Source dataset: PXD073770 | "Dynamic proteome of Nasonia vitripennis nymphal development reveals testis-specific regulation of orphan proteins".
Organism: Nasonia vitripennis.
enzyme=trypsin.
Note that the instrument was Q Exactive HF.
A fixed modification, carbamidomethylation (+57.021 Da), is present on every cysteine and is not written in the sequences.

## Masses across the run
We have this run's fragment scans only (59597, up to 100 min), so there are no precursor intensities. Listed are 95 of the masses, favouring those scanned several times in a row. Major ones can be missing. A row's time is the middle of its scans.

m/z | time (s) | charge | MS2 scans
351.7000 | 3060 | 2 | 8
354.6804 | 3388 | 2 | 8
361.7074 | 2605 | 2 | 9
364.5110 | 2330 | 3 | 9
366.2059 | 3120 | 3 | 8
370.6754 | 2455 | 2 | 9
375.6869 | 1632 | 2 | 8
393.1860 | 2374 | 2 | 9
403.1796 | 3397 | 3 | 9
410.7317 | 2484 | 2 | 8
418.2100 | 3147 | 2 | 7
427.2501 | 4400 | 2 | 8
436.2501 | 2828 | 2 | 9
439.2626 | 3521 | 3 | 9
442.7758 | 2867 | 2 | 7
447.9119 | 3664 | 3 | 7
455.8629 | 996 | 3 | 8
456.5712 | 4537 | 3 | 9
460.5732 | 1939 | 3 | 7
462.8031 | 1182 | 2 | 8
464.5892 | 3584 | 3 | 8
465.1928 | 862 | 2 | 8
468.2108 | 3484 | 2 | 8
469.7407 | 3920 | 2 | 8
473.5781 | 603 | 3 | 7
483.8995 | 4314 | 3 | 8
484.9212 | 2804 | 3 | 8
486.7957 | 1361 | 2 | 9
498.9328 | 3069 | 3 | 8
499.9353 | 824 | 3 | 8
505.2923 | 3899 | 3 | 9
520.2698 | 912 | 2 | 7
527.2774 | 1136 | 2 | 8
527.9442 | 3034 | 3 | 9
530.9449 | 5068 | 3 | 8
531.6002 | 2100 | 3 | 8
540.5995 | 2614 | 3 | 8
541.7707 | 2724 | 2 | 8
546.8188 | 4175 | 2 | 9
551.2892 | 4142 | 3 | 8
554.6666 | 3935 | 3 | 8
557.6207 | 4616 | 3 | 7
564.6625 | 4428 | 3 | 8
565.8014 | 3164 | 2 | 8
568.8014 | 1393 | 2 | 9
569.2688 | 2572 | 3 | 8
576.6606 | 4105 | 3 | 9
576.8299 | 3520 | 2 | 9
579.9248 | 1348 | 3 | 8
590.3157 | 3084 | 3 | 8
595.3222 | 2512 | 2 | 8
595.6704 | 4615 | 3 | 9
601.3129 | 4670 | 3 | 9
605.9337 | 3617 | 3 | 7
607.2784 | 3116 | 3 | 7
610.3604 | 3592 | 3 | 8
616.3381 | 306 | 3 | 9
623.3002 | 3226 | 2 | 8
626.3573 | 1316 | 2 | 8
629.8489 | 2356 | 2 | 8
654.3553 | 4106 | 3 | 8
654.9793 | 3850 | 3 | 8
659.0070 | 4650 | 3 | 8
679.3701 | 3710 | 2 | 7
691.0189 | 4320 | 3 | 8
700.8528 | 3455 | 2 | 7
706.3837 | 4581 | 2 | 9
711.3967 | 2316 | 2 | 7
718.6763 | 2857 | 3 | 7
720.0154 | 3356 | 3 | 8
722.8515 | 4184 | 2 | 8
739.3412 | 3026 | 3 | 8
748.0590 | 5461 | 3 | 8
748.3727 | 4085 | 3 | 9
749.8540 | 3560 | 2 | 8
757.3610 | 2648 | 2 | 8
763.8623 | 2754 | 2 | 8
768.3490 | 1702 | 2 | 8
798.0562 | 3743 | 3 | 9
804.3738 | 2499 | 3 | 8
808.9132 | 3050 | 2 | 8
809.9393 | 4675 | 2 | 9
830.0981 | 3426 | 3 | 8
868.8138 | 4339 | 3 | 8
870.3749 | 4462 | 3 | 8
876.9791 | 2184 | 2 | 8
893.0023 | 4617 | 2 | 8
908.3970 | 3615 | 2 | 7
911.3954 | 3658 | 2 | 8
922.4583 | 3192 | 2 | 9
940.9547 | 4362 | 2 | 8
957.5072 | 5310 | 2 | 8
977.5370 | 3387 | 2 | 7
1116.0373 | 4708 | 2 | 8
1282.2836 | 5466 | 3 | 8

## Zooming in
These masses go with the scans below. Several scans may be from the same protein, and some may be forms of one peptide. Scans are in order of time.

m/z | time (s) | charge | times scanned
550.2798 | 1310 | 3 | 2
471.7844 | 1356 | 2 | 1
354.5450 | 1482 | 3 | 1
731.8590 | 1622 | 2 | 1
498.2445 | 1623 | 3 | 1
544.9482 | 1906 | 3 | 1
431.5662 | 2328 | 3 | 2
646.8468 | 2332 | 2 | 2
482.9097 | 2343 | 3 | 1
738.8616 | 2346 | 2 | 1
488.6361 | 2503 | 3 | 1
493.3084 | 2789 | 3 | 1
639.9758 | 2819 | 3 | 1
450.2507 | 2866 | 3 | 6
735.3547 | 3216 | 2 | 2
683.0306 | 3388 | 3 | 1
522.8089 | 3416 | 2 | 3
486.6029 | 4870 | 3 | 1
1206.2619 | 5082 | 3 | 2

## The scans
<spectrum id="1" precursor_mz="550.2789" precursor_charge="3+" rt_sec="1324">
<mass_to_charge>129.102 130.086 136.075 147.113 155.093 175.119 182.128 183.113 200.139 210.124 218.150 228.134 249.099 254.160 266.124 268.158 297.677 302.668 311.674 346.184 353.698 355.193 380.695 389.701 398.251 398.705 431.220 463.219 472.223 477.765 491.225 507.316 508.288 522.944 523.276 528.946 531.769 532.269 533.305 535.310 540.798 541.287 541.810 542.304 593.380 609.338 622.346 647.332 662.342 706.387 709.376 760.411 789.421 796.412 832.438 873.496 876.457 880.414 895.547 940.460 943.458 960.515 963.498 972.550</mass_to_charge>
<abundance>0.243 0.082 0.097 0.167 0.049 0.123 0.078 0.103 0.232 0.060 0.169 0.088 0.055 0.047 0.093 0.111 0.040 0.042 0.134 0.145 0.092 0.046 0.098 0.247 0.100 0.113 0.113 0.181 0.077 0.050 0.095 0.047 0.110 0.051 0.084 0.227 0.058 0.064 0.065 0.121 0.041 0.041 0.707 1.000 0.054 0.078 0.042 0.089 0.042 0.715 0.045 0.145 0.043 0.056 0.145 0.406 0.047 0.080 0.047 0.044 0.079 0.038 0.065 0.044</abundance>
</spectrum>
Matches: {"RIQHSSSM[+15.9949]PTFSVR": 0.99}
Source protein: 60S ribosomal protein L18a (100117500, A0A7M7H862)
Fragment annotation:
175.12 y1+
508.29 y4+
609.34 y5+
706.39 y6+
353.70 y6++
940.46 y8+
398.25 b3+
535.31 b4+
268.16 b4++
622.35 b5+
311.67 b5++
709.38 b6+
355.19 b6++
796.41 b7+
398.71 b7++
943.46 b8+
472.22 b8++
789.42 y7-CH4SO+
876.46 y8-CH4SO+
302.67 b5-H2O++
346.18 b6-H2O++
389.70 b7-H2O++
463.22 b8-H2O++
507.32 a4+
528.95 p-CH4SO+++
Probably co-isolated: QVLLRPCSK [z=2] - y1+ 147.11, b2+ 228.13, y4+ 491.23, y5+ 647.33, y6+ 760.41, y7+ 873.50

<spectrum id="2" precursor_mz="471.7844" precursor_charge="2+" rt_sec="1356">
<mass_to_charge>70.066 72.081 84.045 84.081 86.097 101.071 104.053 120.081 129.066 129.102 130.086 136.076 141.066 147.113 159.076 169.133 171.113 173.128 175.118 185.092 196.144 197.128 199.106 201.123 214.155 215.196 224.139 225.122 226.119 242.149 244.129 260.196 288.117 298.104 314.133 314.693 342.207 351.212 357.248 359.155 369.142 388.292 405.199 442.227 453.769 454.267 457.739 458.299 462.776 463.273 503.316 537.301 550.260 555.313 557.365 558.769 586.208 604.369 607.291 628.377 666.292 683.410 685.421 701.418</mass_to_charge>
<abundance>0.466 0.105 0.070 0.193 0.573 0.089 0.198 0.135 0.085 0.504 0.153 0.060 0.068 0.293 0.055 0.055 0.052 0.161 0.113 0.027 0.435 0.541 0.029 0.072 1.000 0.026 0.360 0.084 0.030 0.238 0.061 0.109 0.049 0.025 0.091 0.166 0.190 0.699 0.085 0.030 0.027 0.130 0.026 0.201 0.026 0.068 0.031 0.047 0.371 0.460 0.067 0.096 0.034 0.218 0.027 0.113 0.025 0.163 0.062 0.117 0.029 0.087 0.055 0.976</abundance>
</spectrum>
Matches: {"QLPTDKLK": 0.99}
Source protein: a variant or close relative of 60S ribosomal protein L18a (100117500, A0A7M7H862)
Fragment annotation:
147.11 y1+
260.20 y2+
388.29 y3+
503.32 y4+
604.37 y5+
701.42 y6+
351.21 y6++
242.15 b2+
129.10 y1-H2O+
130.09 y1-NH3+
683.41 y6-H2O+
342.21 y6-H2O++
224.14 b2-H2O+
225.12 b2-NH3+
101.07 a1+
214.16 a2+
462.78 p-H2O++
463.27 p-NH3++
171.11 PT-CO internal
199.11 PT internal
244.13 DK internal
314.13 PTD internal
442.23 PTDK internal
555.31 PTDKL internal
70.07 imm(P)
84.05 imm(Q-NH3)
84.08 imm(K-NH3)
86.10 imm(L/I)

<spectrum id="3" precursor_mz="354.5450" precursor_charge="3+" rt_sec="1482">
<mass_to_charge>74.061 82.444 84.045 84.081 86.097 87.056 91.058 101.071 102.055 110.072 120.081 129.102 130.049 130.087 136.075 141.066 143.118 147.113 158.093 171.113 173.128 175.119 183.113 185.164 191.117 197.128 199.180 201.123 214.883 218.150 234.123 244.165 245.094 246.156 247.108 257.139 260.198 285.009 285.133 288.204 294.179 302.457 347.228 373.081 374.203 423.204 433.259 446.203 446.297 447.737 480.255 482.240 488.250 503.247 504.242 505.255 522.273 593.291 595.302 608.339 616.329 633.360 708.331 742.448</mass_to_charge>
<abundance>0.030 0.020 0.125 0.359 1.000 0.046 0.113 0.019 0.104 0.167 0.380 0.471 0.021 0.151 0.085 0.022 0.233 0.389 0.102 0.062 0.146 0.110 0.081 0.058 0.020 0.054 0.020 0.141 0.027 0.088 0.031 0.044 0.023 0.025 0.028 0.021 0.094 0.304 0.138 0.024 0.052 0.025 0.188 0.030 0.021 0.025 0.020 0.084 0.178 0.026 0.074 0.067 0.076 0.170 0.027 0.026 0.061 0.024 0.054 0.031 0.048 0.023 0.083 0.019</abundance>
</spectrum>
Matches: {"KSTGEIVSLK": 0.99}
Source protein: 60S ribosomal protein L18a (100117500, A0A7M7H862)
Fragment annotation:
147.11 y1+
74.06 y1++
260.20 y2+
347.23 y3+
446.30 y4+
374.20 b4+
503.25 b5+
616.33 b6+
129.10 y1-H2O+
130.09 y1-NH3+
84.05 imm(E-H2O)
84.08 imm(K-NH3)
86.10 imm(L/I)
102.06 imm(E)

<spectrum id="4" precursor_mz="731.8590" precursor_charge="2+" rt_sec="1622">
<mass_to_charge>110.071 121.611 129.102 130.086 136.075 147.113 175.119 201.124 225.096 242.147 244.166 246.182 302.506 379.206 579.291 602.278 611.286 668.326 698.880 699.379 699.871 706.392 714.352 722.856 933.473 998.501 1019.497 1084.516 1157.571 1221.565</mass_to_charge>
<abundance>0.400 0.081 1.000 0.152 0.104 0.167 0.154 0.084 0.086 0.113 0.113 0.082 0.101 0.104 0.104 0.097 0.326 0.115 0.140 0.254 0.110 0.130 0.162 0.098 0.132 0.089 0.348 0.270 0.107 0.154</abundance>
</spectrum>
Matches: {"IQHSGSM[+15.9949]PTFSVR": 0.90}
Source protein: a variant or close relative of 60S ribosomal protein L18a (100117500, A0A7M7H862)
Fragment annotation:
175.12 y1+
706.39 y6+
1084.52 y10+
1221.57 y11+
611.29 y11++
242.15 b2+
379.21 b3+
933.47 y9-CH4SO+
1157.57 y11-CH4SO+
579.29 y11-CH4SO++
602.28 y11-H2O++
722.86 p-H2O++
110.07 imm(H)

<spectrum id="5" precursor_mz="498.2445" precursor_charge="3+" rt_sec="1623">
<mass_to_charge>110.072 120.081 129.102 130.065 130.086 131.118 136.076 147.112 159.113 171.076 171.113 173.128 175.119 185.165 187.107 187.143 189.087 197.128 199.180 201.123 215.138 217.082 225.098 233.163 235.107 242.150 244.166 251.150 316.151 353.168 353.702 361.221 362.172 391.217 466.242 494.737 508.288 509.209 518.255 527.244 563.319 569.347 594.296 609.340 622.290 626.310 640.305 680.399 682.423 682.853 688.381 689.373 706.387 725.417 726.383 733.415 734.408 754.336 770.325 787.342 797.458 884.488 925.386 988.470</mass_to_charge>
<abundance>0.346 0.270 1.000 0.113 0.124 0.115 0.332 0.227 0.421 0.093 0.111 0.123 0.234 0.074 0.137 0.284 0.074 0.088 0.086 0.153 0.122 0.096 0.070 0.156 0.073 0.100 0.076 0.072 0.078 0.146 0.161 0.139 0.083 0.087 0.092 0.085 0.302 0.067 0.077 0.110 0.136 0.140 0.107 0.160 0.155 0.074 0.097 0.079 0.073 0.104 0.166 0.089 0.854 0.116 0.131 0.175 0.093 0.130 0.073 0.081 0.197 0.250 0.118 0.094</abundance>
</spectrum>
Against scan 1, the neutral mass is about 156.10 Da lighter. Shared peaks include that scan's y1+, y4+, y5+, y6+ and y6++. Shifted by that mass: scan 1's b3+ to 242.15 (b2+ here), b5+ to 466.24 (b4+ here), b7+ to 640.31 (b6+ here), b8+ to 787.34 (b7+ here).
Matches: {"IQHSSSM[+15.9949]PTFSVR": 0.99}
Source protein: 60S ribosomal protein L18a (100117500, A0A7M7H862)
Fragment annotation:
175.12 y1+
361.22 y3+
508.29 y4+
609.34 y5+
706.39 y6+
353.70 y6++
242.15 b2+
466.24 b4+
640.31 b6+
787.34 b7+
688.38 y6-H2O+
689.37 y6-NH3+
622.29 b6-H2O+
770.33 b7-NH3+
110.07 imm(H)
120.08 imm(F)

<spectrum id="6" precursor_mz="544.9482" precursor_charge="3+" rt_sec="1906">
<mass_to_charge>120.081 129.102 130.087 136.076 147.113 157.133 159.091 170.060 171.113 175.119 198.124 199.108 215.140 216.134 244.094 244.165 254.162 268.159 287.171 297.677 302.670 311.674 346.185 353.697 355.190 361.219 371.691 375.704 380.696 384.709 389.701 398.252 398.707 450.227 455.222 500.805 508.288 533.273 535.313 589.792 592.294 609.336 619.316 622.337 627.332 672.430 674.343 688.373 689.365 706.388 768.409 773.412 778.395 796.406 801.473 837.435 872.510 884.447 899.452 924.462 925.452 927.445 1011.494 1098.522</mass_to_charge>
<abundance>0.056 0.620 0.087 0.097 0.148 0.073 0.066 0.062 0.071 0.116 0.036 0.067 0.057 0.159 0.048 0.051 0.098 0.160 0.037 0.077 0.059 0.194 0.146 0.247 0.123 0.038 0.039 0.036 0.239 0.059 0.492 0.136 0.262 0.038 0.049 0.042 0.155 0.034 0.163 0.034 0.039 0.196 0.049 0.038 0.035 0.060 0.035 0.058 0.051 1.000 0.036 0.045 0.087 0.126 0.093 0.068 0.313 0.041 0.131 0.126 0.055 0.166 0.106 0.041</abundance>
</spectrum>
Against scan 1, the neutral mass is about 15.99 Da lighter. Recurring here: scan 1's b6++, b7+, b7++, y1+, y4+, y5+, y6+ and y6++. Shifted by that mass: that scan's b8+ to 927.45, y8+ to 924.46.
Matches: {"RIQHSSSMPTFSVR": 0.99}
Source protein: 60S ribosomal protein L18a (100117500, A0A7M7H862)
Fragment annotation:
175.12 y1+
361.22 y3+
508.29 y4+
609.34 y5+
706.39 y6+
353.70 y6++
837.44 y7+
924.46 y8+
1011.49 y9+
1098.52 y10+
398.25 b3+
535.31 b4+
268.16 b4++
622.34 b5+
311.67 b5++
355.19 b6++
796.41 b7+
398.71 b7++
927.45 b8+
688.37 y6-H2O+
689.37 y6-NH3+
302.67 b5-H2O++
346.19 b6-H2O++
778.40 b7-H2O+
389.70 b7-H2O++
455.22 b8-H2O++
768.41 a7+
899.45 a8+
171.11 PT-CO internal
199.11 PT internal
120.08 imm(F)
Probably co-isolated: SKAEALELVK [z=2] - y1+ 147.11, b2+ 216.13, b3+ 287.17, y6+ 672.43, y7+ 801.47, y8+ 872.51

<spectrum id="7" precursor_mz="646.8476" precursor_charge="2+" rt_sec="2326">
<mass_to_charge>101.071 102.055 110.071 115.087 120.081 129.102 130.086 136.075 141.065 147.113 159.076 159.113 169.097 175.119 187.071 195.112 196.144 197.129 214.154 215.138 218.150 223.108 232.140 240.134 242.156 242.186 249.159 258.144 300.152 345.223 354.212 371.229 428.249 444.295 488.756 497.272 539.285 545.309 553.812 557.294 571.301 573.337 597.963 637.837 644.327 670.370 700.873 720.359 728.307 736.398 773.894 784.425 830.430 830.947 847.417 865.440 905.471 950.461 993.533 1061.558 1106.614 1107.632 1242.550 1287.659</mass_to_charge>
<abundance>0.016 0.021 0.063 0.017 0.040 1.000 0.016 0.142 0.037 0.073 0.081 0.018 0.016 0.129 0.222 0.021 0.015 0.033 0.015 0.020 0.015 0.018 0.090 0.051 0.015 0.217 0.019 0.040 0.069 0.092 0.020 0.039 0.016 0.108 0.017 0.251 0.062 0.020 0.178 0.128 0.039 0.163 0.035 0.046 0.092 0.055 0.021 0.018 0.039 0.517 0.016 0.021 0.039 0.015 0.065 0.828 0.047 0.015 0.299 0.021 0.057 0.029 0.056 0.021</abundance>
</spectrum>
Matches: {"GELKEYEVIGR": 0.99}
Source protein: 60S ribosomal protein L18a (100117500, A0A7M7H862)
Fragment annotation:
175.12 y1+
232.14 y2+
345.22 y3+
444.30 y4+
573.34 y5+
736.40 y6+
865.44 y7+
993.53 y8+
497.27 y8++
1106.61 y9+
553.81 y9++
187.07 b2+
300.15 b3+
428.25 b4+
557.29 b5+
720.36 b6+
1061.56 b9+
847.42 y7-H2O+
488.76 y8-NH3++
545.31 y9-NH3++
539.29 b5-H2O+
159.08 a2+
637.84 p-H2O++
240.13 KE-H2O internal
242.19 LK internal
258.14 KE internal
371.23 ELK internal
102.06 imm(E)
136.08 imm(Y)

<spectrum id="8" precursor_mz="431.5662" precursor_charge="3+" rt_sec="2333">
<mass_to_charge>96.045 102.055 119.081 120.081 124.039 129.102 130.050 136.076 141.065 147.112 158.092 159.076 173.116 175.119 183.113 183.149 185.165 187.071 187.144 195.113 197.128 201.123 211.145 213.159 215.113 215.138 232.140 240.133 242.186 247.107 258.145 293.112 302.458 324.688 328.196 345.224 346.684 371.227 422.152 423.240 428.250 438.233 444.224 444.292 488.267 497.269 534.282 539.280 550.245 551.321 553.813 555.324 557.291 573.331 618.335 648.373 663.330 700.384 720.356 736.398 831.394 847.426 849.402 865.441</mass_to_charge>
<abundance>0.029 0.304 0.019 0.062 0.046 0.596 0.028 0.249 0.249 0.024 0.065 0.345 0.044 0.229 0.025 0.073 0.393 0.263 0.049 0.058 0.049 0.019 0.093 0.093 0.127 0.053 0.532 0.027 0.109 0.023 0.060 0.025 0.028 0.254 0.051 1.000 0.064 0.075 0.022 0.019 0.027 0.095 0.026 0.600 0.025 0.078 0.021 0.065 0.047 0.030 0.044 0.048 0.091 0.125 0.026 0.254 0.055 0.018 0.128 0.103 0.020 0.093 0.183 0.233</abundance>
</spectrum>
Same neutral mass as scan 7, in a different charge state and at about the same time. Shared peaks include scan 7's y2+, y3+, y4+, y5+, y6+, y7+, y8++ and y9++.
Matches: {"GELKEYEVIGR": 0.99}
Source protein: 60S ribosomal protein L18a (100117500, A0A7M7H862)
Fragment annotation:
175.12 y1+
232.14 y2+
345.22 y3+
173.12 y3++
444.29 y4+
573.33 y5+
736.40 y6+
865.44 y7+
497.27 y8++
553.81 y9++
618.34 y10++
187.07 b2+
428.25 b4+
557.29 b5+
720.36 b6+
849.40 b7+
158.09 y1-NH3+
215.11 y2-NH3+
328.20 y3-NH3+
555.32 y5-H2O+
847.43 y7-H2O+
488.27 y8-H2O++
539.28 b5-H2O+
831.39 b7-H2O+
159.08 a2+
185.17 VI-CO internal
213.16 VI internal
240.13 KE-H2O internal
242.19 LK internal
258.15 KE internal
293.11 EY internal
371.23 ELK internal
422.15 EYE internal
102.06 imm(E)
136.08 imm(Y)

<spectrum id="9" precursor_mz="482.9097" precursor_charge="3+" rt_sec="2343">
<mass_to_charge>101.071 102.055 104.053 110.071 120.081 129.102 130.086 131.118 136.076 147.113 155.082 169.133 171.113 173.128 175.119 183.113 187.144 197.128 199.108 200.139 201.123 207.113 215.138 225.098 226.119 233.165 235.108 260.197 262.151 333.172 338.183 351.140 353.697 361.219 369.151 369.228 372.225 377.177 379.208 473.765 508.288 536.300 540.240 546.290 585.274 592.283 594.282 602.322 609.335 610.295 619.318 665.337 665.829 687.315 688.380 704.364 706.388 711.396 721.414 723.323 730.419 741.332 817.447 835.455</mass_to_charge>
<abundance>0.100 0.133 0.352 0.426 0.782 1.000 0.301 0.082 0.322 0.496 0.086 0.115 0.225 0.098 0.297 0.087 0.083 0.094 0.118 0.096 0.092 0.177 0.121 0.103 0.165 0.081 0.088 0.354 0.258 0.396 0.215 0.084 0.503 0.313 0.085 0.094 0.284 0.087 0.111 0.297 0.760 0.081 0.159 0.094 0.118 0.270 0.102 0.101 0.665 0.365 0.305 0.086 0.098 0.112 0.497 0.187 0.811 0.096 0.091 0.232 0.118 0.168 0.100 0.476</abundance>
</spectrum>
Compared with scan 4, this peptide measures about 16.00 Da lighter. Shared peaks include scan 4's b3+, y1+ and y6+.
Matches: {"IQHSGSMPTFSVR": 0.99}
Source protein: a variant or close relative of 60S ribosomal protein L18a (100117500, A0A7M7H862)
Fragment annotation:
175.12 y1+
361.22 y3+
508.29 y4+
609.34 y5+
706.39 y6+
353.70 y6++
379.21 b3+
610.30 b6+
741.33 b7+
688.38 y6-H2O+
594.28 y11-H2O++
592.28 b6-H2O+
723.32 b7-H2O+
171.11 PT-CO internal
199.11 PT internal
207.11 FS-CO internal
225.10 HS internal
235.11 FS internal
369.15 HSGS internal
101.07 imm(Q)
104.05 imm(M)
110.07 imm(H)
120.08 imm(F)

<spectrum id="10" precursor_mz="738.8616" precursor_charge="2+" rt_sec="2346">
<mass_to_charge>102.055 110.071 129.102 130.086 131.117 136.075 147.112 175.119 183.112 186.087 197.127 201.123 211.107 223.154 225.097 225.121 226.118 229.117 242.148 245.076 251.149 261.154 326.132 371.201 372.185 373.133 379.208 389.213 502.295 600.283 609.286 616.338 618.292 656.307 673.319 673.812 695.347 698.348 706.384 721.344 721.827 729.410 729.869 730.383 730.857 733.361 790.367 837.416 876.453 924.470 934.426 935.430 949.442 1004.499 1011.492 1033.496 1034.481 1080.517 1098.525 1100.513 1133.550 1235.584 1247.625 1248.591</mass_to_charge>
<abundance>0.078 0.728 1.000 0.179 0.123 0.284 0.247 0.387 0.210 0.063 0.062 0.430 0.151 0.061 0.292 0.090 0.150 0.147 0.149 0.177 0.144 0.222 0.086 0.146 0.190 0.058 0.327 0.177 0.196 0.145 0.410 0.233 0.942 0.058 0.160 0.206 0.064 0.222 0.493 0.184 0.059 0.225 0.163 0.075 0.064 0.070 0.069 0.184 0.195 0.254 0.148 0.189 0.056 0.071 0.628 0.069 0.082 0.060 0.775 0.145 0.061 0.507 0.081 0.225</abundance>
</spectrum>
Compared with scan 5, this peptide measures about 16.00 Da lighter. Recurring here: scan 5's b2+, y1+ and y6+.
Matches: {"IQHSSSMPTFSVR": 0.90}
Source protein: 60S ribosomal protein L18a (100117500, A0A7M7H862)
Fragment annotation:
175.12 y1+
706.38 y6+
837.42 y7+
924.47 y8+
1011.49 y9+
1098.53 y10+
1235.58 y11+
618.29 y11++
242.15 b2+
379.21 b3+
1080.52 y10-H2O+
609.29 y11-H2O++
673.32 y12-H2O++
673.81 y12-NH3++
225.12 b2-NH3+
729.87 p-H2O++
225.10 HS internal
110.07 imm(H)

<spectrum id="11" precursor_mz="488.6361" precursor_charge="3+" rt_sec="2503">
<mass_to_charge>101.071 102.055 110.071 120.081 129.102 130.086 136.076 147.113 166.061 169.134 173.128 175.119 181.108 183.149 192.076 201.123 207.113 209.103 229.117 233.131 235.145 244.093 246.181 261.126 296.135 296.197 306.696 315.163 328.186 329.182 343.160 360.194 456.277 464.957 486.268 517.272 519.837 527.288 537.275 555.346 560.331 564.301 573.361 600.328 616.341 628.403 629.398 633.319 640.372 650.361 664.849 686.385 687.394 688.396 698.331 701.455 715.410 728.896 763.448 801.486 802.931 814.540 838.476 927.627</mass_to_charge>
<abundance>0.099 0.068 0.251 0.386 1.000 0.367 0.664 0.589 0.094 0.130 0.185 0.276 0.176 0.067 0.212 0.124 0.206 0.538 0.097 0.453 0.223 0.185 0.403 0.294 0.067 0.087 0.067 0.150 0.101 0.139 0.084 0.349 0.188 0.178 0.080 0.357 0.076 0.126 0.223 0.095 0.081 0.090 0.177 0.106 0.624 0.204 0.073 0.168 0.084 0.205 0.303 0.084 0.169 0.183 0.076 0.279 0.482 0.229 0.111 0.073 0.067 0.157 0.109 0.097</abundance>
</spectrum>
Matches: {"AHSIQIIKVEVVK": 0.99}
Source protein: 60S ribosomal protein L18a (100117500, A0A7M7H862)
Fragment annotation:
147.11 y1+
246.18 y2+
173.13 y3++
573.36 y5+
701.46 y6+
814.54 y7+
927.63 y8+
628.40 y11++
464.96 y12+++
209.10 b2+
296.14 b3+
537.28 b5+
650.36 b6+
763.45 b7+
560.33 b10++
129.10 y1-H2O+
130.09 y1-NH3+
456.28 y4-H2O+
555.35 y5-H2O+
181.11 a2+
328.19 VEV internal
329.18 SIQ internal
101.07 imm(Q)
102.06 imm(E)
110.07 imm(H)

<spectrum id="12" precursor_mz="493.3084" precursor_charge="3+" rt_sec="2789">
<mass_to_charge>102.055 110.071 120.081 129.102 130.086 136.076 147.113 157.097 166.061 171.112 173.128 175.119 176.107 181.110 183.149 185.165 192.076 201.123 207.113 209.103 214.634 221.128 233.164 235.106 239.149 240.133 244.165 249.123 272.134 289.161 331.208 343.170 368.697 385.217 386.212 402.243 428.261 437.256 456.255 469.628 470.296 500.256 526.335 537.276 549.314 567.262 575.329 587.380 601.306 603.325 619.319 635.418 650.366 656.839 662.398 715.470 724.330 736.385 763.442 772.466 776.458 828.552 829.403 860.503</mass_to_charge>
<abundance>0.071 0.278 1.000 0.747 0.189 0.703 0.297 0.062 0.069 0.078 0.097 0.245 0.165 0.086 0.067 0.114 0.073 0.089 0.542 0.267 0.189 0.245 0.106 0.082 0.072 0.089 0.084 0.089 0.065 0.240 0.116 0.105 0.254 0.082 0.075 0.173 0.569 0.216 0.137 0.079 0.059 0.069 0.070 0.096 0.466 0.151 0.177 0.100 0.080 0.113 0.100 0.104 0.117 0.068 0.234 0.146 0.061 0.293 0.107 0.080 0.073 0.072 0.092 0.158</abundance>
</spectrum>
Matches: {"AHSIQIIKVEIVK": 0.99}
Source protein: a variant or close relative of 60S ribosomal protein L18a (100117500, A0A7M7H862)
Fragment annotation:
147.11 y1+
587.38 y5+
715.47 y6+
828.55 y7+
635.42 y11++
469.63 y12+++
209.10 b2+
537.28 b5+
650.37 b6+
763.44 b7+
129.10 y1-H2O+
130.09 y1-NH3+
470.30 y4-H2O+
181.11 a2+
102.06 imm(E)
110.07 imm(H)
Probably co-isolated: SFQKQPTIFLNR [z=3] - y1+ 175.12, b2+ 235.11, y2+ 289.16, y3+ 402.24, y4+ 549.31, b5+ 619.32, y5+ 662.40, y7+ 860.50

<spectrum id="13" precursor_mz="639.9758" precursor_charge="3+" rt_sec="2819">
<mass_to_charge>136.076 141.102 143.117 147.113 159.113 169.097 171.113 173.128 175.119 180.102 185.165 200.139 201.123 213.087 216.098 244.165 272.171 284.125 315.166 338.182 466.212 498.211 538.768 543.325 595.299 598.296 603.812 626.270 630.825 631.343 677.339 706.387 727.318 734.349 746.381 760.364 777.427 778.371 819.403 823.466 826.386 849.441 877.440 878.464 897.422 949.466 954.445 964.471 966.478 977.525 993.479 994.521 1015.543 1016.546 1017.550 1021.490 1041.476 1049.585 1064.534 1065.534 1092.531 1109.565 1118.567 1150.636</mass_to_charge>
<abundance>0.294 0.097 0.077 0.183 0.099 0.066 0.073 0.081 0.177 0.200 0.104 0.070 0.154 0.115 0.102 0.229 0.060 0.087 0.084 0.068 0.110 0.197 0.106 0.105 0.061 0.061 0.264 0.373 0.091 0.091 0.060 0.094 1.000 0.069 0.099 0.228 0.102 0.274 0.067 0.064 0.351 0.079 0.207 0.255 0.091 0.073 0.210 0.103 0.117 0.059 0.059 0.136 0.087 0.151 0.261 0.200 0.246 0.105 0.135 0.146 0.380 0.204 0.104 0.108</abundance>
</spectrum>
Matches: {"EYRDLTVSGAVTQCYR": 0.99}
Source protein: a variant or close relative of 60S ribosomal protein L18a (100117500, A0A7M7H862)
Fragment annotation:
175.12 y1+
338.18 y2+
498.21 y3+
626.27 y4+
727.32 y5+
826.39 y6+
897.42 y7+
954.45 y8+
1041.48 y9+
778.37 b6+
877.44 b7+
964.47 b8+
1021.49 b9+
1092.53 b10+
760.36 b6-H2O+
849.44 a7+
1064.53 a10+
143.12 AV-CO internal
171.11 AV internal
173.13 TV-CO internal
201.12 TV internal
216.10 SGA internal
315.17 VSGA internal
136.08 imm(Y)
1065.53 a10+ iso1

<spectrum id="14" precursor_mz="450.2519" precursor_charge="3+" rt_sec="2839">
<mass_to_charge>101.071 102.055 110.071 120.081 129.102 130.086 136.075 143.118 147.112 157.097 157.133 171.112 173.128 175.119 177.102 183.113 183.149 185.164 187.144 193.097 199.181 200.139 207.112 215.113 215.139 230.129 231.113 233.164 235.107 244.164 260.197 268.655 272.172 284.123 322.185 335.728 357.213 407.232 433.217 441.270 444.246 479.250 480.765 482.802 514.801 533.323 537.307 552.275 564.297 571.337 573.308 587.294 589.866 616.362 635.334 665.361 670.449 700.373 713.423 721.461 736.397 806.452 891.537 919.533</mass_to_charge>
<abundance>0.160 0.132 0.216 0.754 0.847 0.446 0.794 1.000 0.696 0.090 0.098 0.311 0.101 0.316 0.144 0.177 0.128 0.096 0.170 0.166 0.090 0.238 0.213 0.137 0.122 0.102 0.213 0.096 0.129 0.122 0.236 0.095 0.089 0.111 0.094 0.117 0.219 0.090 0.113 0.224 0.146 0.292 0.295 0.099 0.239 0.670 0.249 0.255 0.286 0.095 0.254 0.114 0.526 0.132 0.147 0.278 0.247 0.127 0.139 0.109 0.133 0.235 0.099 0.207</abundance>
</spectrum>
Matches: {"M[+15.9949]RIFAPDAIVAK via the M+1 peak": 0.50}
Source protein: 60S ribosomal protein L18a (100117500, A0A7M7H862), if the peptide is right
Fragment annotation:
147.11 y1+
616.36 y6+
713.42 y7+
357.21 y7++
564.30 b4+
635.33 b5+
129.10 y1-H2O+
130.09 y1-NH3+
200.14 y2-H2O+
571.34 b5-CH4SO+
444.25 p-NH3+++
120.08 imm(F)

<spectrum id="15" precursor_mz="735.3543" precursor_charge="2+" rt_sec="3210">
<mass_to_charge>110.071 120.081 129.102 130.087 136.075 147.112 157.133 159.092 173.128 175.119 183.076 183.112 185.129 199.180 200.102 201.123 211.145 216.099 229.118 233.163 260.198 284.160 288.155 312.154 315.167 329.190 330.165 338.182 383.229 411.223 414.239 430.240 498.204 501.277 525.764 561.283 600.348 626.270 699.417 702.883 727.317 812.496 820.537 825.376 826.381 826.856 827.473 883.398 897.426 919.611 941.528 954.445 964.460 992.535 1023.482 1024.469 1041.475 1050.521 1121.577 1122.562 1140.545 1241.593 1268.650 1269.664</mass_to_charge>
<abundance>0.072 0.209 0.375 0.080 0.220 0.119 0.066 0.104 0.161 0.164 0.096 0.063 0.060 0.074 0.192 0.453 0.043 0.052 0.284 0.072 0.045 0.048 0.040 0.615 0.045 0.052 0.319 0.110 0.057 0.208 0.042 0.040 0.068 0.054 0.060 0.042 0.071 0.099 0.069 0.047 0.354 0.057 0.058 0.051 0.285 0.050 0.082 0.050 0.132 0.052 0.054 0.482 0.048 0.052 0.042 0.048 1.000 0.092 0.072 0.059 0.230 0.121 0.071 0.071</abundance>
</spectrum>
Relative to scan 13, the neutral mass is about 448.21 Da lighter. Shared peaks include scan 13's y1+, y2+, y4+, y5+, y6+, y7+, y8+ and y9+. Shifted by that mass: scan 13's b6+ to 330.17 (b3+ here).
Matches: {"DLTVSGAVTQCYR": 0.99}
Source protein: a variant or close relative of 60S ribosomal protein L18a (100117500, A0A7M7H862)
Fragment annotation:
175.12 y1+
338.18 y2+
626.27 y4+
727.32 y5+
826.38 y6+
897.43 y7+
954.45 y8+
1041.48 y9+
1140.55 y10+
1241.59 y11+
229.12 b2+
330.17 b3+
312.15 b3-H2O+
411.22 b4-H2O+
201.12 a2+
216.10 SGA internal
288.16 TVS internal
315.17 VSGA internal
136.08 imm(Y)
Probably co-isolated: ALESGAEIVVATPGR [z=2] - b2+ 185.13, y3+ 329.19, y4+ 430.24, y5+ 501.28, y6+ 600.35, y7+ 699.42, y8+ 812.50

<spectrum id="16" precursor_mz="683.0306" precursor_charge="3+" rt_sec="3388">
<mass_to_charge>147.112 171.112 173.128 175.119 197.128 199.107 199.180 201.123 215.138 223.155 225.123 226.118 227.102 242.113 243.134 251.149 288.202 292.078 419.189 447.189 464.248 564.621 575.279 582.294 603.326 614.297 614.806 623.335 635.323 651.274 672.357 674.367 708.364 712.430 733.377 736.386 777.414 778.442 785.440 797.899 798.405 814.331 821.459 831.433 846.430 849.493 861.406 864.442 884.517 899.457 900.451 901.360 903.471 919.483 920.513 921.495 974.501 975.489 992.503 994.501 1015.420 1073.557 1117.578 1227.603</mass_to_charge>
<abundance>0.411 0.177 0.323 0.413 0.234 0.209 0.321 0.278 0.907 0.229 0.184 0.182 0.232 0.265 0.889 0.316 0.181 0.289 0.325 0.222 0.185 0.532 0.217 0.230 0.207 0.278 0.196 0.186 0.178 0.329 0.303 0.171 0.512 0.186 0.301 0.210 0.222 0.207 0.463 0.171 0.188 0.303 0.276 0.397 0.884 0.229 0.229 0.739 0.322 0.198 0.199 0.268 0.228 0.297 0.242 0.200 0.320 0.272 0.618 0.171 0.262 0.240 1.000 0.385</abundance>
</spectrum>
Matches: {"ELLPEGYKPTPSHYFIR": 0.90}
Source protein: Deacetylase sirtuin-type domain-containing protein (A0A7M7J8K6)
Fragment annotation:
175.12 y1+
288.20 y2+
919.48 y7+
1117.58 y9+
623.34 y10++
733.38 y12++
797.90 y13++
846.43 y14++
564.62 y14+++
243.13 b2+
225.12 b2-H2O+
215.14 a2+
447.19 PEGY internal
575.28 PEGYK internal
798.41 y13++ iso1
Probably co-isolated: LSDKEVLVFNSYCEQSK [z=3] - y1+ 147.11, b2+ 201.12, y5+ 651.27, b6+ 672.36, b7+ 785.44, y8+ 1015.42

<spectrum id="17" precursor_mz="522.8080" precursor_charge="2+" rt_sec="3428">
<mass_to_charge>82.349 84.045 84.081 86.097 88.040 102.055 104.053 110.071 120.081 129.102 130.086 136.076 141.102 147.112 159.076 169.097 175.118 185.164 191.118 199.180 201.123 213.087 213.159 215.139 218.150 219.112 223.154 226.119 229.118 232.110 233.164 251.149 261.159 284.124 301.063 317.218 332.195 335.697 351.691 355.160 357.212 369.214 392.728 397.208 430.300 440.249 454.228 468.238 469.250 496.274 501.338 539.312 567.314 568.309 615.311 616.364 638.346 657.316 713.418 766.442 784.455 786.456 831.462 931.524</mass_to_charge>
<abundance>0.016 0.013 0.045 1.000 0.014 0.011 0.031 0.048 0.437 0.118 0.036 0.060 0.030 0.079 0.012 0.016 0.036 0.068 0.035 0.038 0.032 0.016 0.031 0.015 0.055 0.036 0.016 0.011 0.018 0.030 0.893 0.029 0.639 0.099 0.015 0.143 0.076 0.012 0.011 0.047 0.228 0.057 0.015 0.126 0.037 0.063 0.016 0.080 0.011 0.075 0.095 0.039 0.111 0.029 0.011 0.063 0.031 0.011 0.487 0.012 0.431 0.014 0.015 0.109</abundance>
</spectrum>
Matches: {"IFAPDAIVAK": 0.99}
Source protein: 60S ribosomal protein L18a (100117500, A0A7M7H862)
Fragment annotation:
147.11 y1+
218.15 y2+
317.22 y3+
430.30 y4+
501.34 y5+
616.36 y6+
713.42 y7+
357.21 y7++
784.46 y8+
392.73 y8++
931.52 y9+
261.16 b2+
332.20 b3+
615.31 b6+
129.10 y1-H2O+
130.09 y1-NH3+
201.12 y2-NH3+
766.44 y8-H2O+
233.16 a2+
141.10 AP-CO internal
169.10 AP internal
185.16 IV-CO internal
191.12 FA-CO internal
213.09 PD internal
213.16 IV internal
219.11 FA internal
284.12 APD internal
355.16 APDA internal
397.21 PDAI internal
496.27 PDAIV internal
567.31 PDAIVA internal
84.08 imm(K-NH3)
86.10 imm(L/I)
88.04 imm(D)
120.08 imm(F)

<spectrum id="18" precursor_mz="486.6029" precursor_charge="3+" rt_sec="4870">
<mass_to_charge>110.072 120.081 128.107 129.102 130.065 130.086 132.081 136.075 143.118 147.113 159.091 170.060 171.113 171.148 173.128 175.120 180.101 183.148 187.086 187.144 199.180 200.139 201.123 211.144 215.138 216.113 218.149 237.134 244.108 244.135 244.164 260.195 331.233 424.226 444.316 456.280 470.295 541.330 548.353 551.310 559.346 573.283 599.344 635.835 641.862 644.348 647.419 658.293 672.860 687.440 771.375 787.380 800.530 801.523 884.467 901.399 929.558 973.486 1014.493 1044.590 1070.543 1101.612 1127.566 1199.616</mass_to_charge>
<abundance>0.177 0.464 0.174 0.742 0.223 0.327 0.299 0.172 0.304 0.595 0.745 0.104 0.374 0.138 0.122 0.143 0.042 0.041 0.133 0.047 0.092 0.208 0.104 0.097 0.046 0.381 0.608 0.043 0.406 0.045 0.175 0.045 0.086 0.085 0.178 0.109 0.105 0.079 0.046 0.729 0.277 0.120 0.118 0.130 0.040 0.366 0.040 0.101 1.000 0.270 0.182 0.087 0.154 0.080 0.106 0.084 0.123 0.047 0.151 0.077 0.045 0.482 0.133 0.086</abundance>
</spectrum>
Matches: {"LGWGDELKDLIAK": 0.99}
Source protein: Deacetylase sirtuin-type domain-containing protein (A0A7M7J8K6)
Fragment annotation:
147.11 y1+
218.15 y2+
331.23 y3+
444.32 y4+
559.35 y5+
687.44 y6+
800.53 y7+
929.56 y8+
1044.59 y9+
1101.61 y10+
551.31 y10++
644.35 y11++
672.86 y12++
171.11 b2+
658.29 b6+
771.38 b7+
1014.49 b9+
1127.57 b10+
129.10 y1-H2O+
130.09 y1-NH3+
200.14 y2-H2O+
201.12 y2-NH3+
541.33 y5-H2O+
456.28 y8-H2O++
635.84 y11-NH3++
143.12 a2+
216.11 GW-CO internal
244.11 GW internal
470.30 LKDL internal
159.09 imm(W)

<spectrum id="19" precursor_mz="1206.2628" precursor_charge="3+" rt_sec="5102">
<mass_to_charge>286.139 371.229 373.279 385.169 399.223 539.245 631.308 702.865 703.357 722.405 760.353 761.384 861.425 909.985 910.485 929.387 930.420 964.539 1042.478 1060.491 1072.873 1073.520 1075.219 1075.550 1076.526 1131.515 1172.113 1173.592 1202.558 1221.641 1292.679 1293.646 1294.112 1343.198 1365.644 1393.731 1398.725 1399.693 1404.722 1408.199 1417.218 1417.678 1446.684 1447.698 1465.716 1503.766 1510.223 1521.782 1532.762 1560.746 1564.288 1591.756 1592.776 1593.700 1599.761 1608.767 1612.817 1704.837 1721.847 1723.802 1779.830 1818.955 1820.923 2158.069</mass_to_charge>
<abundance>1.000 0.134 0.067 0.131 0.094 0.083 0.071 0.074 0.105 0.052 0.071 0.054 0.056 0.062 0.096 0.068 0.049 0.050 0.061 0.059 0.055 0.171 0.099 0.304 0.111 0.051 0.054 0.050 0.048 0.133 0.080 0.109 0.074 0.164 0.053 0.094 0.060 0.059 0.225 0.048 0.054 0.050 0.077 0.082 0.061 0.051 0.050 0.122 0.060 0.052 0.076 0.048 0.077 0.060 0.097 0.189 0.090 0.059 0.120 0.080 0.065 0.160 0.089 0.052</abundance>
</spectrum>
Matches: {"SESSPPSEQ[+0.9840]PASSPVTNLPAFVPYHLYSQLLDR via the M+2 peak": 0.40, "SESSPPSEQPASSPVTNLPAFVPYHLYSQLLDR via the M+3 peak": 0.15, "SESSPPSEQPASSPVTN[+0.9840]LPAFVPYHLYSQLLDR via the M+2 peak": 0.05}
Deamidation and a 13C precursor both add about 1 Da.
Source protein: SH3 domain-containing protein (A0A7M7LKL8), if the peptide is right
Fragment annotation, assuming the first:
1404.72 y11+
702.87 y11++
1503.77 y12+
1818.96 y15+
909.99 y15++
1172.11 y20++
1343.20 y24++
1564.29 y28++
1612.82 y29++
1398.73 y25-H2O++
910.49 y15++ iso1

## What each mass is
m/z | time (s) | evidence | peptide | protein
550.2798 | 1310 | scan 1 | RIQHSSSM[+15.9949]PTFSVR | 60S ribosomal protein L18a (A0A7M7H862)
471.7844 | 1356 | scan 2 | QLPTDKLK | a variant or close relative of 60S ribosomal protein L18a (A0A7M7H862)
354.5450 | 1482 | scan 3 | KSTGEIVSLK | 60S ribosomal protein L18a (A0A7M7H862)
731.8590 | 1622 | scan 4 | IQHSGSM[+15.9949]PTFSVR | a variant or close relative of 60S ribosomal protein L18a (A0A7M7H862)
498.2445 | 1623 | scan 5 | IQHSSSM[+15.9949]PTFSVR | 60S ribosomal protein L18a (A0A7M7H862)
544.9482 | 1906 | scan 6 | RIQHSSSMPTFSVR | 60S ribosomal protein L18a (A0A7M7H862)
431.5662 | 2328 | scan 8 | GELKEYEVIGR | 60S ribosomal protein L18a (A0A7M7H862)
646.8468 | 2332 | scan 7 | GELKEYEVIGR | 60S ribosomal protein L18a (A0A7M7H862)
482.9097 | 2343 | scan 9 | IQHSGSMPTFSVR | a variant or close relative of 60S ribosomal protein L18a (A0A7M7H862)
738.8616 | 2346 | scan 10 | IQHSSSMPTFSVR | 60S ribosomal protein L18a (A0A7M7H862)
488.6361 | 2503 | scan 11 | AHSIQIIKVEVVK | 60S ribosomal protein L18a (A0A7M7H862)
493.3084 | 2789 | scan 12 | AHSIQIIKVEIVK | a variant or close relative of 60S ribosomal protein L18a (A0A7M7H862)
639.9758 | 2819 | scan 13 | EYRDLTVSGAVTQCYR | a variant or close relative of 60S ribosomal protein L18a (A0A7M7H862)
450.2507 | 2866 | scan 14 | M[+15.9949]RIFAPDAIVAK via the M+1 peak (uncertain) | 60S ribosomal protein L18a (A0A7M7H862), if the peptide is right
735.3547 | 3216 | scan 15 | DLTVSGAVTQCYR | a variant or close relative of 60S ribosomal protein L18a (A0A7M7H862)
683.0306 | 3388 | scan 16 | ELLPEGYKPTPSHYFIR | Deacetylase sirtuin-type domain-containing protein (A0A7M7J8K6)
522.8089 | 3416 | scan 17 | IFAPDAIVAK | 60S ribosomal protein L18a (A0A7M7H862)
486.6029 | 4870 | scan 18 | LGWGDELKDLIAK | Deacetylase sirtuin-type domain-containing protein (A0A7M7J8K6)
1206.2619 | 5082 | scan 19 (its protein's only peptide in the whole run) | SESSPPSEQ[+0.9840]PASSPVTNLPAFVPYHLYSQLLDR via the M+2 peak (only a guess) | SH3 domain-containing protein (A0A7M7LKL8), if the peptide is right (rests on one peptide)

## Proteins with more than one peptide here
- Scans 1, 2, 3, 4, 5, 6, 7, 8, 9, 10, 11, 12, 13, 15 and 17: 11 peptides of 60S ribosomal protein L18a (100117500, A0A7M7H862) or of its close relatives. Scan 14 may belong here too.
- Scans 16 and 18: 2 peptides of Deacetylase sirtuin-type domain-containing protein (A0A7M7J8K6). These scans cover residues 184-200 and 379-391 of its 434 residues.